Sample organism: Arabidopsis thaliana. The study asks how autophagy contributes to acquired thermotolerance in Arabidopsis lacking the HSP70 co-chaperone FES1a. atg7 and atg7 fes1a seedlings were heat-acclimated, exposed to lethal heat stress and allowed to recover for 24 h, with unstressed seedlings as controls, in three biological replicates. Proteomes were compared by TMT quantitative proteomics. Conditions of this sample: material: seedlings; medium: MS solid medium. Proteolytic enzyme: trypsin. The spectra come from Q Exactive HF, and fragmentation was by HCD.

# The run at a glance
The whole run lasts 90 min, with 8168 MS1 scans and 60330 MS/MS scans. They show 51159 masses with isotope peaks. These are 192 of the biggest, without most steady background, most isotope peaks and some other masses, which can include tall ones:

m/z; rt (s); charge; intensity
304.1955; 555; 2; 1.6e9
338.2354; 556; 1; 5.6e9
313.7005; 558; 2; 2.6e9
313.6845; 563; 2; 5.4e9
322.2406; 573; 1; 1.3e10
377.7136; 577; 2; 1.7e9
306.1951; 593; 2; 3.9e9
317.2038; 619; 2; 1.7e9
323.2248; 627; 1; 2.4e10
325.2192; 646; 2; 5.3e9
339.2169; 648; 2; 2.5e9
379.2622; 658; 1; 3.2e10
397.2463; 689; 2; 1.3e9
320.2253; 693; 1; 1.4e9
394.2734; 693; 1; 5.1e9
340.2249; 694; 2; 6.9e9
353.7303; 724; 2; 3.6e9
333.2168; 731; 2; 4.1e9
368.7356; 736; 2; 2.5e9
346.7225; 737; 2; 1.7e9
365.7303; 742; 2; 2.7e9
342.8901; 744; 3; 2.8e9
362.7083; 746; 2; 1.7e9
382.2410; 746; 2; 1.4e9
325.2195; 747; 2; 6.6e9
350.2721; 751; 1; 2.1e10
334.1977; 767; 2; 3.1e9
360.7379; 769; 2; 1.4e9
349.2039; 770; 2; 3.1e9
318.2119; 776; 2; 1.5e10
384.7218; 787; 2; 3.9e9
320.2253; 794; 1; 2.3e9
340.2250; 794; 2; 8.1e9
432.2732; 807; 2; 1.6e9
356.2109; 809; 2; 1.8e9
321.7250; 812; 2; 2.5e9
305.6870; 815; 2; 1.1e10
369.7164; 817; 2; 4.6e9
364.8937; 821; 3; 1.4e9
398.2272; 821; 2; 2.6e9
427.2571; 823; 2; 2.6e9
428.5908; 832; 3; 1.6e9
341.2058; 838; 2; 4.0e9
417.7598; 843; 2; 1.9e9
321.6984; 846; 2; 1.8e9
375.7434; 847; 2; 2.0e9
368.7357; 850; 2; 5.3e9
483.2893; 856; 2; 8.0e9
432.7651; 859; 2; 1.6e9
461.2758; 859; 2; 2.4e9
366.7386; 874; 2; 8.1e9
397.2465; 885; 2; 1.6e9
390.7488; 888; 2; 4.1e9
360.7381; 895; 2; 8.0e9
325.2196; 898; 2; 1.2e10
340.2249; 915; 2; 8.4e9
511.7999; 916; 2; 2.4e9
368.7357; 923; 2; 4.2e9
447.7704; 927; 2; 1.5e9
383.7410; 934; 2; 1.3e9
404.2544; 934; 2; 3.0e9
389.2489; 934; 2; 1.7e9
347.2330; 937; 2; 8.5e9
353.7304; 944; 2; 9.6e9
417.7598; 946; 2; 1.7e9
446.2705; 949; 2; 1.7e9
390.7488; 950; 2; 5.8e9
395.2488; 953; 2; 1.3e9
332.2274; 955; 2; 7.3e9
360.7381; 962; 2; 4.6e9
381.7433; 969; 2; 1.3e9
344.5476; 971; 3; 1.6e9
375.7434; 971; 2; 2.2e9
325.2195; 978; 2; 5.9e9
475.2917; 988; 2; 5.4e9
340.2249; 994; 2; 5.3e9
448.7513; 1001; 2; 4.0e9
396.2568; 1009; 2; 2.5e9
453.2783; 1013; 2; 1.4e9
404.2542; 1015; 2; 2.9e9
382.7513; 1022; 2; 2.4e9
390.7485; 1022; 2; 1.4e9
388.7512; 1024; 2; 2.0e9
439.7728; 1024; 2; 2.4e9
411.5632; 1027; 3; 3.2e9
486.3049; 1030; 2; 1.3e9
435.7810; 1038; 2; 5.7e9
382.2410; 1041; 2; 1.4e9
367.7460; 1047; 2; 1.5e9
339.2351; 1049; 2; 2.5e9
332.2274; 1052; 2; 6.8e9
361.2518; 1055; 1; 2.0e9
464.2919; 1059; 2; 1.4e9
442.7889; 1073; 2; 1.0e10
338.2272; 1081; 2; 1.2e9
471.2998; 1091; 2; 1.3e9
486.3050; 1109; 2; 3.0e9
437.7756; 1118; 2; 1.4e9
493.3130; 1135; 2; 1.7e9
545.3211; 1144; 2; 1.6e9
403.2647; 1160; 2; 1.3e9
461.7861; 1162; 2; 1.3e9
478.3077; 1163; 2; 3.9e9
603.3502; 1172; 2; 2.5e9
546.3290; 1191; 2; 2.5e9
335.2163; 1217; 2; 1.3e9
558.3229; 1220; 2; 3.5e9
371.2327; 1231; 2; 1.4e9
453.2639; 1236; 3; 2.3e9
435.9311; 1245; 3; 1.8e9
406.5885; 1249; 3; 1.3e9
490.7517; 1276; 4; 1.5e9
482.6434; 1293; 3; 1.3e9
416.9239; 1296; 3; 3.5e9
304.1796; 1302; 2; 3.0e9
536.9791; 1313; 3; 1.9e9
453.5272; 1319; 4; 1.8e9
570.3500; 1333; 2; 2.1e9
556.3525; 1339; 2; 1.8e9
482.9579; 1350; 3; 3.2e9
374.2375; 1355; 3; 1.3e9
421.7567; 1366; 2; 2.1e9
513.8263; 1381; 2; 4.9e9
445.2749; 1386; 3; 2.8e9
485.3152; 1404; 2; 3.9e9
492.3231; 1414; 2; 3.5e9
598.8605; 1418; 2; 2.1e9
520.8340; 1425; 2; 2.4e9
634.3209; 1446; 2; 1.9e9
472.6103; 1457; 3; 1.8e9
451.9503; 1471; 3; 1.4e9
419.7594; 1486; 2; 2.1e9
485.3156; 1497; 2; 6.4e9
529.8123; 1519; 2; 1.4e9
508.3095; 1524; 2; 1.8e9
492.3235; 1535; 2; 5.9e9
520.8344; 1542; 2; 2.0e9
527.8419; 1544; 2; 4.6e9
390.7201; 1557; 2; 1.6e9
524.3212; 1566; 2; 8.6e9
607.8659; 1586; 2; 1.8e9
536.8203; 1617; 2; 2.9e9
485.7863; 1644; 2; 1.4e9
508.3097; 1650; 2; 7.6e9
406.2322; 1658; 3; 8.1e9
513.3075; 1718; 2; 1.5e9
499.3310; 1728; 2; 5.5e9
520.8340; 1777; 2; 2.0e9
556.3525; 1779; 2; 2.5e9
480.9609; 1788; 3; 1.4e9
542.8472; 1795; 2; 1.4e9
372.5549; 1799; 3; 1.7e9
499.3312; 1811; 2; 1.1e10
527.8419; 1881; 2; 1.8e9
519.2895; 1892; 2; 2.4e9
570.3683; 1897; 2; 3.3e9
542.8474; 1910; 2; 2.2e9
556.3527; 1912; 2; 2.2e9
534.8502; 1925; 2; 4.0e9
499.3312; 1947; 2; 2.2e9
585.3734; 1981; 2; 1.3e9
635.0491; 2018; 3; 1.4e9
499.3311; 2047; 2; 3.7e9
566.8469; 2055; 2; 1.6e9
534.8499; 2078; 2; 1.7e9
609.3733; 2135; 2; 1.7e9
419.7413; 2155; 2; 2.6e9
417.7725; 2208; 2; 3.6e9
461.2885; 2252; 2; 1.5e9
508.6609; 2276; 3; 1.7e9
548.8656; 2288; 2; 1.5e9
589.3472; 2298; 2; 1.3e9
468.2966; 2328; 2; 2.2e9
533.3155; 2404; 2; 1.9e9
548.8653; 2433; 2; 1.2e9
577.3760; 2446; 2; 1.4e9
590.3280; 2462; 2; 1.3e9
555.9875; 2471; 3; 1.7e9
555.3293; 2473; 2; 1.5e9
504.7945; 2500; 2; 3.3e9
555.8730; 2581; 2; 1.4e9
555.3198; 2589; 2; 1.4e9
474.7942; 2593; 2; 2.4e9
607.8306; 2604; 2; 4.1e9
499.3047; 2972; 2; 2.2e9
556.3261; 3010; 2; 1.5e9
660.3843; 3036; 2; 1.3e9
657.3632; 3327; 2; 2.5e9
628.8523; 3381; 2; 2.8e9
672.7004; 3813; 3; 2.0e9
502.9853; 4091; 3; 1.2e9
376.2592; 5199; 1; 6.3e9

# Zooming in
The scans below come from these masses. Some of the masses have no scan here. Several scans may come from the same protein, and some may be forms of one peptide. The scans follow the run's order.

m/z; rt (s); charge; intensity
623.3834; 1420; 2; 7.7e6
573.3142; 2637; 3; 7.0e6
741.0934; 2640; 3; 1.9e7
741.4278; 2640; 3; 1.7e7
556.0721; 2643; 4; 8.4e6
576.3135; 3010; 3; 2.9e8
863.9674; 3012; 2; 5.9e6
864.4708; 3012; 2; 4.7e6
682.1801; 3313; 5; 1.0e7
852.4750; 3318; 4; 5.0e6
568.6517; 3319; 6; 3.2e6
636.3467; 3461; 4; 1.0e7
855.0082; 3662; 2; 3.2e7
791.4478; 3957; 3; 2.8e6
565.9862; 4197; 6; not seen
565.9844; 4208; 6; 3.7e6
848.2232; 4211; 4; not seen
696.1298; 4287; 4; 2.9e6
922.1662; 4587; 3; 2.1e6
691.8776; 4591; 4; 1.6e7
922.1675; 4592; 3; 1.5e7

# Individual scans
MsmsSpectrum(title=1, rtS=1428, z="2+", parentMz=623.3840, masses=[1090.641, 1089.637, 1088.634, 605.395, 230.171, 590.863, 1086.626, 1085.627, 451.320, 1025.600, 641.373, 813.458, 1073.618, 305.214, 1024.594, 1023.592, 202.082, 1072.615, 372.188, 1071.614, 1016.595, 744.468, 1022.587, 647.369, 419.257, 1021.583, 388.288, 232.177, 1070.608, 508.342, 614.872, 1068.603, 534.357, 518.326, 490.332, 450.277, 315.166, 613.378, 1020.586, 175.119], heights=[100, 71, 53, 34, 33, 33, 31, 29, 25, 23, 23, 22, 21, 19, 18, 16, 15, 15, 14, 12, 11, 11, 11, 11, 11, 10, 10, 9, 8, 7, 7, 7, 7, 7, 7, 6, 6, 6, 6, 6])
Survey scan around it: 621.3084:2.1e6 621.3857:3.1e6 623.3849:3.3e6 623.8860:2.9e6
Match: NSIGIRPGK(+304.21), 0.99
Matched peaks:
b2 202.082
whole tag 305.214
b3 315.166
b4 372.188
y1 451.320
y2-H2O 490.332
y2 508.342
y3 605.395
a6 613.378
parent-NH3++ 614.872
b6 641.373
y4-NH3 744.468

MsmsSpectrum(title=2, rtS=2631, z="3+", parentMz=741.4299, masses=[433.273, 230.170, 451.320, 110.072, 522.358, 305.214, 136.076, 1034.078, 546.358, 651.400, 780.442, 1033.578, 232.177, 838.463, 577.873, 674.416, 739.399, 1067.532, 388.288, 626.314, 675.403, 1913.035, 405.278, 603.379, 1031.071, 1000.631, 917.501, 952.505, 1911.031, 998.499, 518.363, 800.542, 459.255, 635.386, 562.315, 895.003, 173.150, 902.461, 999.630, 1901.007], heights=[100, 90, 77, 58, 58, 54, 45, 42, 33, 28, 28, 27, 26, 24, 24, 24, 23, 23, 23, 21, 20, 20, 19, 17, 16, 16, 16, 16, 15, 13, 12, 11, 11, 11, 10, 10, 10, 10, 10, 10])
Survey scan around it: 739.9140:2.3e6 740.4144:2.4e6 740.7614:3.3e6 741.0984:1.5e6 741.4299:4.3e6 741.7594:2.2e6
Match: (+304.21)-QIGAYDDAEK(+304.21)AK(+304.21) as its M+1 isotope, 0.98
Matched peaks:
immonium Y 136.076
whole tag 305.214
a1 405.278
b1 433.273
y1 451.320
a2 518.363
y2 522.358
b2 546.358
y5++ 577.873
b3 603.379
y6++ 635.386
b4 674.416
y10++ 838.463
y11++ 895.003
b6 952.505
b7 1067.532

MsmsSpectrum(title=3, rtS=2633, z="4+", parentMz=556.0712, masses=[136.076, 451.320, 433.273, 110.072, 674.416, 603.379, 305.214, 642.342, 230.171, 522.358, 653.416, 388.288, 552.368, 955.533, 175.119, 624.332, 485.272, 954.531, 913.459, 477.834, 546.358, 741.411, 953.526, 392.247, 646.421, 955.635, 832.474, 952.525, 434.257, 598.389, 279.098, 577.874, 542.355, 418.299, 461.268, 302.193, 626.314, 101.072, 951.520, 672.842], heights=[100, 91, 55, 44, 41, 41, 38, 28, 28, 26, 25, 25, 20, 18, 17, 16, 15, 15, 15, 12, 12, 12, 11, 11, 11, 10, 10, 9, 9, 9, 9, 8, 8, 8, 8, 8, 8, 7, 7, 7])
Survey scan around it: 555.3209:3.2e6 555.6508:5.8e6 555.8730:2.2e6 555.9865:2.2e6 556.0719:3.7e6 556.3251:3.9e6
Match: (+304.21)-QIGAYDDAEK(+304.21)AK(+304.21), 0.99
Matched peaks:
immonium Q 101.072
immonium Y 136.076
internal-YD 279.098
whole tag 305.214
b1 433.273
y1 451.320
y3++ 477.834
y2 522.358
y4++ 542.355
b2 546.358
y5++ 577.874
b3 603.379
a4 646.421
b4 674.416

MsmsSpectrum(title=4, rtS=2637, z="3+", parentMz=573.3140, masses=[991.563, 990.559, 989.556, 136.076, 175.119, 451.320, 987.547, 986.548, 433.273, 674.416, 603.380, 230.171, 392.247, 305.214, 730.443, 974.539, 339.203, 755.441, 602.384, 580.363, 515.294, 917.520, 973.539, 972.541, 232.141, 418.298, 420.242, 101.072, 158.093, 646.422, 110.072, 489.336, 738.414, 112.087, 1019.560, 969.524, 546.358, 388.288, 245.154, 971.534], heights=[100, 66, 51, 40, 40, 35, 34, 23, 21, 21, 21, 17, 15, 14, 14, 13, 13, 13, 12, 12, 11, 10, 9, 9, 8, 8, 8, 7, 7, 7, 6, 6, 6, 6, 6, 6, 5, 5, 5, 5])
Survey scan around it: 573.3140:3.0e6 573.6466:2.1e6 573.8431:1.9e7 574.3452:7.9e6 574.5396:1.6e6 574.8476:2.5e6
Relative to scan 3, this peptide measures about 503.34 Da lighter. The peaks in common include that scan's b1, b2, b3, b4 and y1.
Match: (+304.21)-QIGAYDDAEK(+304.21), 0.99
Matched peaks:
immonium Q 101.072
immonium Y 136.076
whole tag 305.214
b1 433.273
y1 451.320
b2 546.358
y2 580.363
b3 603.380
a4 646.422
b4 674.416

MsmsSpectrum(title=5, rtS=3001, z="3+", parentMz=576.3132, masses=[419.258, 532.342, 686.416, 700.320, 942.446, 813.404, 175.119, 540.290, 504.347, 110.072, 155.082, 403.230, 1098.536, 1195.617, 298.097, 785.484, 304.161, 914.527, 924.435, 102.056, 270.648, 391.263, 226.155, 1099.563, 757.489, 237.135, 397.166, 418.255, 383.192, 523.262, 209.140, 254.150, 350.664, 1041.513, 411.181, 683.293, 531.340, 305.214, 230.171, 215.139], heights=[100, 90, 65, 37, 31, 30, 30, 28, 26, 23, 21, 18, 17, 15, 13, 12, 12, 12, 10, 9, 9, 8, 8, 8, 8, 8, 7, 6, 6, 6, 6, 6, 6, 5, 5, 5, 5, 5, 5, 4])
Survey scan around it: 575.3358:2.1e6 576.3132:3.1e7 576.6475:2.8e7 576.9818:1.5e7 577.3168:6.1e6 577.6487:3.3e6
Match: (+304.21)-NLPGVELC(+57.02)HVER, 0.99
Matched peaks:
immonium E 102.056
immonium H 110.072
internal-PG 155.082
y1 175.119
internal-HV-CO 209.140
internal-HV 237.135
internal-PGV 254.150
y4++ 270.648
internal-C(+57.02)H 298.097
y2 304.161
whole tag 305.214
y5++ 350.664
internal-PGVE 383.192
a1 391.263
internal-C(+57.02)HV 397.166
y3 403.230
internal-LC(+57.02)H 411.181
b1 419.258
a2 504.347
y4-NH3 523.262
b2 532.342
y4 540.290
y5-NH3 683.293
b4 686.416
y5 700.320
a5 757.489
b5 785.484
y6 813.404
b6 914.527
y7-H2O 924.435
y7 942.446
y8 1041.513
y9 1098.536

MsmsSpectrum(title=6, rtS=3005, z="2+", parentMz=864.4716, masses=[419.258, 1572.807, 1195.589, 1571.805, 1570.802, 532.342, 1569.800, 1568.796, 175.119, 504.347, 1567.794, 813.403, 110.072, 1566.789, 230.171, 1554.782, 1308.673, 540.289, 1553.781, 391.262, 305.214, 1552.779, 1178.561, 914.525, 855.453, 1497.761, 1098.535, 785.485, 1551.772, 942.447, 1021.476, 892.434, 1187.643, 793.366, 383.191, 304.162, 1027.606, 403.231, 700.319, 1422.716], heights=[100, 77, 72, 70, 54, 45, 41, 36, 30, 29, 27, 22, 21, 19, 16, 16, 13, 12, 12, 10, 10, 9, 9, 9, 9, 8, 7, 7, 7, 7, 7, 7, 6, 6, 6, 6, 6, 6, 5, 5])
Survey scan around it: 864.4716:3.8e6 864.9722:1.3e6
Match: (+304.21)-NLPGVELC(+57.02)HVER as its M+1 isotope, 0.99
Matched peaks:
immonium H 110.072
y1 175.119
y2 304.162
whole tag 305.214
internal-PGVE 383.191
a1 391.262
y3 403.231
b1 419.258
a2 504.347
b2 532.342
y4 540.289
y5 700.319
b5 785.485
y6 813.403
parent-NH3++ 855.453
b6 914.525
y7 942.447
b7 1027.606
y9 1098.535
y10-NH3 1178.561
b8 1187.643
y10 1195.589
y11 1308.673

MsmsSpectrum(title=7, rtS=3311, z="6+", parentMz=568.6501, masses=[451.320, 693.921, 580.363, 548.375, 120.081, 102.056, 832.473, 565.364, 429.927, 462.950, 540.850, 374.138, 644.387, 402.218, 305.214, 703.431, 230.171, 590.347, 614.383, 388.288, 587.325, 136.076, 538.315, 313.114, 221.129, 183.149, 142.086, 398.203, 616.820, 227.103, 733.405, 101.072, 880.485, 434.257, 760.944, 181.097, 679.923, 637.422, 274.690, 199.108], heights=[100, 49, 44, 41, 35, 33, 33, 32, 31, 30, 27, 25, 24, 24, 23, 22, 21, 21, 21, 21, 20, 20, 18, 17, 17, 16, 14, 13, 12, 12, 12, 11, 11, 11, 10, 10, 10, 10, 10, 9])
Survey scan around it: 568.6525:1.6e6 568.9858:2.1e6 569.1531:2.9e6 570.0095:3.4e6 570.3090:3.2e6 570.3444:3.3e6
Match: (+304.21)-GHK(+304.21)IENVPEM(+15.99)PLVVSDSAEAVEK(+304.21), 0.90
Matched peaks:
immonium E 102.056
whole tag 305.214
internal-PEM(+15.99) 374.138
b6+++ 429.927
y1 451.320
b7+++ 462.950
b9+++ 538.315
y2 580.363
b10+++ 587.325
b6++ 644.387
b7++ 693.921
b10++ 880.485

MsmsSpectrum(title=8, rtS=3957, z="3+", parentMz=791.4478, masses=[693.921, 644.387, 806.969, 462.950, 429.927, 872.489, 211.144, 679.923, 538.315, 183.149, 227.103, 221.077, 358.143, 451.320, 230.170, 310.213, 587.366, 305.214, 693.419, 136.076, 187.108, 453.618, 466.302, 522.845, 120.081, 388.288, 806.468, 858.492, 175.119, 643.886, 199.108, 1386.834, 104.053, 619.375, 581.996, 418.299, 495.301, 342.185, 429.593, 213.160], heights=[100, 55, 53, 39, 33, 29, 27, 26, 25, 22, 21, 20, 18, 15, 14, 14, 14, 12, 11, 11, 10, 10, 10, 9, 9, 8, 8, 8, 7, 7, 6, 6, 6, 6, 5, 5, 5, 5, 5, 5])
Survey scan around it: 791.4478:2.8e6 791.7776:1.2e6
Match: (+304.21)-GHK(+304.21)IENVPEMPLVVSD, 0.99
Matched peaks:
immonium M 104.053
internal-PL-CO 183.149
internal-VS 187.108
internal-PE-CO 199.108
internal-PL 211.144
internal-LV 213.160
y2 221.077
internal-PE 227.103
whole tag 305.214
internal-PLV 310.213
internal-MPL 342.185
internal-PEM 358.143
b3++ 466.302
b4++ 522.845
b5++ 587.366
b6++ 644.387
b7++ 693.921
b9++ 806.969
b10++ 872.489
b7 1386.834

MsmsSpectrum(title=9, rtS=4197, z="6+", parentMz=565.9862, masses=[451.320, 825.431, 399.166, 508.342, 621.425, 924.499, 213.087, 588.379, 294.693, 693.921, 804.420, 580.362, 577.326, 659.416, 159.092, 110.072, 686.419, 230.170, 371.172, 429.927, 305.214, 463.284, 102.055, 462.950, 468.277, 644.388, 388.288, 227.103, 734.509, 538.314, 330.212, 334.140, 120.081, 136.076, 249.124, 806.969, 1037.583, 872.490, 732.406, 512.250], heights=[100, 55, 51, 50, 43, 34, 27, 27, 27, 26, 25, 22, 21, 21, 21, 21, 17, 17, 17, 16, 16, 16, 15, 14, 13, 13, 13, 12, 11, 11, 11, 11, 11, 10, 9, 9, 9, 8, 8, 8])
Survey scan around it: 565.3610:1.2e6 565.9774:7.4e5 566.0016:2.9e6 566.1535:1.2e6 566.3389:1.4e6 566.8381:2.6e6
Compared with scan 7, the neutral mass is about 15.98 Da lighter. Recurring here: that scan's b6++, b6+++, b7++, b7+++, b9+++, y1 and y2. Moved by the same mass, divided by the ion's charge: scan 7's b10++ to 872.490.
Match: (+304.21)-GHK(+304.21)IENVPEMPLVVSDSAEAVEK(+304.21), 0.90
Matched peaks:
immonium E 102.055
immonium H 110.072
whole tag 305.214
b6+++ 429.927
y1 451.320
b7+++ 462.950
b7+++ M+1 463.284
b9+++ 538.314
y2 580.362
b6++ 644.388
b7++ 693.921
b9++ 806.969
b10++ 872.490
y7 1037.583

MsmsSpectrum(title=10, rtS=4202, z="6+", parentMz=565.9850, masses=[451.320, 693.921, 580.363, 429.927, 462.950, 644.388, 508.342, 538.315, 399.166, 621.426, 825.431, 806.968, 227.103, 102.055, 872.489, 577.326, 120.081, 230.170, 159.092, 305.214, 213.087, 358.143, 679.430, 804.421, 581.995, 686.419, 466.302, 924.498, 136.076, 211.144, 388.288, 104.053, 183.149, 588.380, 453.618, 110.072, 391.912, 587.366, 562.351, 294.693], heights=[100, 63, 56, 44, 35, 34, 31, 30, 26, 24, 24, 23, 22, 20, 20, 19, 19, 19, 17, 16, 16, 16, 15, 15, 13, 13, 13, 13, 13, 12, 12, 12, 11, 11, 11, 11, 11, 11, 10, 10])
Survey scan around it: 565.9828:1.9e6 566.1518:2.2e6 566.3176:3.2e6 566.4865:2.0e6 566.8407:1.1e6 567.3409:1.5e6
Same precursor as scan 9 and at about the same time. The peaks in common include scan 9's b6+++, b7++, b7+++, b9++, b9+++, b10++, y1 and y2.
Match: (+304.21)-GHK(+304.21)IENVPEMPLVVSDSAEAVEK(+304.21), 0.90
Matched peaks:
immonium E 102.055
immonium M 104.053
immonium H 110.072
internal-PL-CO 183.149
internal-PL 211.144
internal-PE 227.103
whole tag 305.214
internal-PEM 358.143
b5+++ 391.912
b6+++ 429.927
y1 451.320
b7+++ 462.950
b3++ 466.302
b9+++ 538.315
y2-H2O 562.351
y2 580.363
b10+++ 581.995
b5++ 587.366
b6++ 644.388
y3 679.430
b7++ 693.921
b9++ 806.968
b10++ 872.489

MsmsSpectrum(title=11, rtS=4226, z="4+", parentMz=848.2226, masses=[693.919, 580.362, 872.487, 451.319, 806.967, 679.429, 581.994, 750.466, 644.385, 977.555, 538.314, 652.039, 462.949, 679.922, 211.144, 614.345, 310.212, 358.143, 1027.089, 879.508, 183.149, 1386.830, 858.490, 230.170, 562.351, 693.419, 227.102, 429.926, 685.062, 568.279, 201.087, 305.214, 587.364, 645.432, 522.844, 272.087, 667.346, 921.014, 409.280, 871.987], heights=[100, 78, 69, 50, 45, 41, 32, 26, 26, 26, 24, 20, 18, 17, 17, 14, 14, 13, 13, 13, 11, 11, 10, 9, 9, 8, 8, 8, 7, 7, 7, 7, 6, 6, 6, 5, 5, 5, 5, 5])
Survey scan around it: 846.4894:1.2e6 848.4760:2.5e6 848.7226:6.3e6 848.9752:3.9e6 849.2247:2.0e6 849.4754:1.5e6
Match: no reliable match

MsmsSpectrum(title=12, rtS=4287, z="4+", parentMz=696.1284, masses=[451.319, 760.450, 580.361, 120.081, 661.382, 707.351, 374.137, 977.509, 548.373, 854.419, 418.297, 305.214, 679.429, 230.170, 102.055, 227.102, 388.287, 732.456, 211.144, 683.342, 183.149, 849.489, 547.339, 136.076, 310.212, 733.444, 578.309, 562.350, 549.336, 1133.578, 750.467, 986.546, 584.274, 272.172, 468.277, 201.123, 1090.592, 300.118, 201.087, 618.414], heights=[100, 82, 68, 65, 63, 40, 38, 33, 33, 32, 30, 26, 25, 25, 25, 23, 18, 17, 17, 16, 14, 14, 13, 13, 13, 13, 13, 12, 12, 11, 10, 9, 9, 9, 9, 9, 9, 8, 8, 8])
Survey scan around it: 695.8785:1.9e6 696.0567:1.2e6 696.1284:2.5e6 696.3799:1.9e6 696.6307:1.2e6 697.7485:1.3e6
Match: (+304.21)-IENVPEM(+15.99)PLVVSDSAEAVEK(+304.21) as its M+1 isotope, 0.99
Matched peaks:
immonium E 102.055
internal-PL-CO 183.149
internal-AE 201.087
internal-PL 211.144
internal-PE 227.102
whole tag 305.214
internal-PLV 310.212
internal-PEM(+15.99) 374.137
b1 418.297
y1 451.319
b2 547.339
y2-H2O 562.350
y2 580.361
internal-PEM(+15.99)PL 584.274
b3 661.382
y3 679.429
internal-PEM(+15.99)PLV 683.342
y4-H2O 732.456
y4-NH3 733.444
y4 750.467
b4 760.450
b6 986.546
b7 1133.578

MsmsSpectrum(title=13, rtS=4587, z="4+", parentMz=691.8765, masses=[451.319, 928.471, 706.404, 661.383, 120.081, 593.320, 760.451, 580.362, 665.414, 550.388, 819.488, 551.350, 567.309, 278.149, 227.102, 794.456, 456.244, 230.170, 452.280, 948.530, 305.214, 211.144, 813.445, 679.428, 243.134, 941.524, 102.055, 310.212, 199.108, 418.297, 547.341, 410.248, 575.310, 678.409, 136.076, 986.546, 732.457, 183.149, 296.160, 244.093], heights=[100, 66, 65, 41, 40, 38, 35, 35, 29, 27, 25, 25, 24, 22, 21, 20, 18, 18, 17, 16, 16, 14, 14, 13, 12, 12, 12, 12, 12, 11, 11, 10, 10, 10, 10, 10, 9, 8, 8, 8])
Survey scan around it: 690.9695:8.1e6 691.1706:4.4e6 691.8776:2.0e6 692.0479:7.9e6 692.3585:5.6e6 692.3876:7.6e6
Relative to scan 10, this peptide measures about 626.39 Da lighter. Recurring here: that scan's y1, y2 and y3.
Match: (+304.21)-IENVPEMPLVVSDSAEAVEK(+304.21), 0.90
Matched peaks:
immonium E 102.055
whole tag 305.214
internal-PLV 310.212
b1 418.297
y1 451.319
b2 547.341
y2 580.362
b3 661.383
y3 679.428
y4-H2O 732.457
b4 760.451
b6 986.546

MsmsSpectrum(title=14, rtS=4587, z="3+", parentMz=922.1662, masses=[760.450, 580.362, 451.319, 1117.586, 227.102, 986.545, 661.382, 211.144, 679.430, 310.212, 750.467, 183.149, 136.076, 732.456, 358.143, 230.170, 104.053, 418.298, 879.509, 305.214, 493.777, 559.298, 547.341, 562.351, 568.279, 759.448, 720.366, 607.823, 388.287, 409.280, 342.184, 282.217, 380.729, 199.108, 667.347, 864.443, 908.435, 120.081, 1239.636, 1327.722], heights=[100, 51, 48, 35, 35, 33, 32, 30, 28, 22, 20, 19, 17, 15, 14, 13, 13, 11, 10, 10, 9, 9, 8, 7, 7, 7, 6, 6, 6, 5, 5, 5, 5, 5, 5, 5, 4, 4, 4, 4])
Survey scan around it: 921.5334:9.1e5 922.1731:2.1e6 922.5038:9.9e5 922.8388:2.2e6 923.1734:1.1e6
Same neutral mass as scan 13, in a different charge state and at about the same time. Shared peaks include scan 13's b1, b2, b3, b4, b6, y1, y2 and y3.
Match: (+304.21)-IENVPEMPLVVSDSAEAVEK(+304.21), 0.99
Matched peaks:
immonium M 104.053
internal-PL-CO 183.149
internal-PE-CO 199.108
internal-PL 211.144
internal-PE 227.102
whole tag 305.214
internal-PLV 310.212
internal-MPL 342.184
internal-PEM 358.143
internal-PLVV 409.280
b1 418.298
y1 451.319
b2 547.341
y2-H2O 562.351
internal-PEMPL 568.279
y2 580.362
b3 661.382
internal-PEMPLV 667.347
y3 679.430
y4-H2O 732.456
y4 750.467
b4 760.450
y5 879.509
b6 986.545
b7 1117.586
y9 1239.636
b9 1327.722

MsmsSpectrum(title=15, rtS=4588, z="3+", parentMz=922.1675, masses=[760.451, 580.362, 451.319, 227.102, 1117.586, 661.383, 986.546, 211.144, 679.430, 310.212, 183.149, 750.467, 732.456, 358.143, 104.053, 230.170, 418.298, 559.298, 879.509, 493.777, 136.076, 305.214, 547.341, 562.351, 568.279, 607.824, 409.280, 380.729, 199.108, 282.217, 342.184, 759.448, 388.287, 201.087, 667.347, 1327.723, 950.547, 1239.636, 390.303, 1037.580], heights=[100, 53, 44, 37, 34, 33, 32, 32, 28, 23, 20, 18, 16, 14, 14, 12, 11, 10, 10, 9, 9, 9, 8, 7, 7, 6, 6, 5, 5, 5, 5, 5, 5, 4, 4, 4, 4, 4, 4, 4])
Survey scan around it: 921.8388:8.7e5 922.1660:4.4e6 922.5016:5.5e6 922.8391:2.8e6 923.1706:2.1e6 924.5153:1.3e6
Same neutral mass as scan 13, at another charge and at about the same time. Recurring here: that scan's b1, b2, b3, b4, b6, y1, y2 and y3.
Match: (+304.21)-IENVPEMPLVVSDSAEAVEK(+304.21), 0.99
Matched peaks:
immonium M 104.053
internal-PL-CO 183.149
internal-PE-CO 199.108
internal-AE 201.087
internal-PL 211.144
internal-PE 227.102
whole tag 305.214
internal-PLV 310.212
internal-MPL 342.184
internal-PEM 358.143
a1 390.303
internal-PLVV 409.280
b1 418.298
y1 451.319
b2 547.341
y2-H2O 562.351
internal-PEMPL 568.279
y2 580.362
b3 661.383
internal-PEMPLV 667.347
y3 679.430
y4-H2O 732.456
y4 750.467
b4 760.451
y5 879.509
y6 950.547
b6 986.546
y7 1037.580
b7 1117.586
y9 1239.636
b9 1327.723

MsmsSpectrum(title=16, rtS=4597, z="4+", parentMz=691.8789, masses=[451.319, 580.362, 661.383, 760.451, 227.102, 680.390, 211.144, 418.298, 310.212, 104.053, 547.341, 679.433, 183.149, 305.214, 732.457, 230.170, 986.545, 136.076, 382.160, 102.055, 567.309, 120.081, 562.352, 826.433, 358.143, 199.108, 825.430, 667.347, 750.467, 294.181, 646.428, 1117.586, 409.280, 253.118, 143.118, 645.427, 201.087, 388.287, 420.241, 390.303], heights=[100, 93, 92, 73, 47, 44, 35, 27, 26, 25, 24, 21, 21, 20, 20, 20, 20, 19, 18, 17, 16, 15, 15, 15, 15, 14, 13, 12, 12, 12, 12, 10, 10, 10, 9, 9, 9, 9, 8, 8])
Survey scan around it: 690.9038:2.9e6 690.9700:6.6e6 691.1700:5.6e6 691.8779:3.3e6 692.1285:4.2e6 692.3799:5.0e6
The same neutral mass as scan 15, at another charge and at about the same time. The peaks in common include that scan's b3, b4, b6, b7, y1, y2, y3 and y4.
Match: (+304.21)-IENVPEMPLVVSDSAEAVEK(+304.21), 0.99
Matched peaks:
immonium E 102.055
immonium M 104.053
internal-PL-CO 183.149
internal-PE-CO 199.108
internal-AE 201.087
internal-PL 211.144
internal-PE 227.102
whole tag 305.214
internal-PLV 310.212
internal-PEM 358.143
a1 390.303
internal-PLVV 409.280
b1 418.298
y1 451.319
b2 547.341
y2-H2O 562.352
y2 580.362
b3 661.383
internal-PEMPLV 667.347
y3 679.433
y4-H2O 732.457
y4 750.467
b4 760.451
b6 986.545
b7 1117.586

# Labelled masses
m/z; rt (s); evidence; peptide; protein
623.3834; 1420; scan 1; NSIGIRPGK(+304.21); RPL4D (or a close relative)
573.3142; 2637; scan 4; (+304.21)-QIGAYDDAEK(+304.21); RPL4D (or a close relative)
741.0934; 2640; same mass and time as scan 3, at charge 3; (+304.21)-QIGAYDDAEK(+304.21)AK(+304.21); RPL4D (or a close relative)
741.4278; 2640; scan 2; (+304.21)-QIGAYDDAEK(+304.21)AK(+304.21) as its M+1 isotope; RPL4D (or a close relative)
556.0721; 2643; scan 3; (+304.21)-QIGAYDDAEK(+304.21)AK(+304.21); RPL4D (or a close relative)
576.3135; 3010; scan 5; (+304.21)-NLPGVELC(+57.02)HVER; RPL4D (or a close relative)
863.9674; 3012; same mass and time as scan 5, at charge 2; (+304.21)-NLPGVELC(+57.02)HVER; RPL4D (or a close relative)
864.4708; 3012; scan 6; (+304.21)-NLPGVELC(+57.02)HVER as its M+1 isotope; RPL4D (or a close relative)
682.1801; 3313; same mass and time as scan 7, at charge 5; (+304.21)-GHK(+304.21)IENVPEM(+15.99)PLVVSDSAEAVEK(+304.21); RPL4D (or a close relative)
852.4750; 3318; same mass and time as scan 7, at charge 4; (+304.21)-GHK(+304.21)IENVPEM(+15.99)PLVVSDSAEAVEK(+304.21); RPL4D (or a close relative)
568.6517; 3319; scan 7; (+304.21)-GHK(+304.21)IENVPEM(+15.99)PLVVSDSAEAVEK(+304.21); RPL4D (or a close relative)
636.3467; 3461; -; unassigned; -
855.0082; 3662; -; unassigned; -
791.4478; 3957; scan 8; (+304.21)-GHK(+304.21)IENVPEMPLVVSD; RPL4D (or a close relative)
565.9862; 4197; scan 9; (+304.21)-GHK(+304.21)IENVPEMPLVVSDSAEAVEK(+304.21); RPL4D (or a close relative)
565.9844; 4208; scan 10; (+304.21)-GHK(+304.21)IENVPEMPLVVSDSAEAVEK(+304.21); RPL4D (or a close relative)
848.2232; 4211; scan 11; unassigned; -
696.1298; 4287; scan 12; (+304.21)-IENVPEM(+15.99)PLVVSDSAEAVEK(+304.21) as its M+1 isotope; RPL4D (or a close relative)
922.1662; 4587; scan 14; (+304.21)-IENVPEMPLVVSDSAEAVEK(+304.21); RPL4D (or a close relative)
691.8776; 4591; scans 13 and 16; (+304.21)-IENVPEMPLVVSDSAEAVEK(+304.21); RPL4D (or a close relative)
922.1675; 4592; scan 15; (+304.21)-IENVPEMPLVVSDSAEAVEK(+304.21); RPL4D (or a close relative)

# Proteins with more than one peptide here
- Scans 1, 2, 3, 4, 5, 6, 7, 8, 9, 10, 12, 13, 14, 15 and 16: 7 peptides of Large ribosomal subunit protein uL4y (RPL4D, P49691). These scans cover residues 147-169, 179-199 and 230-241 of its 407 residues. Each could also come from a close relative.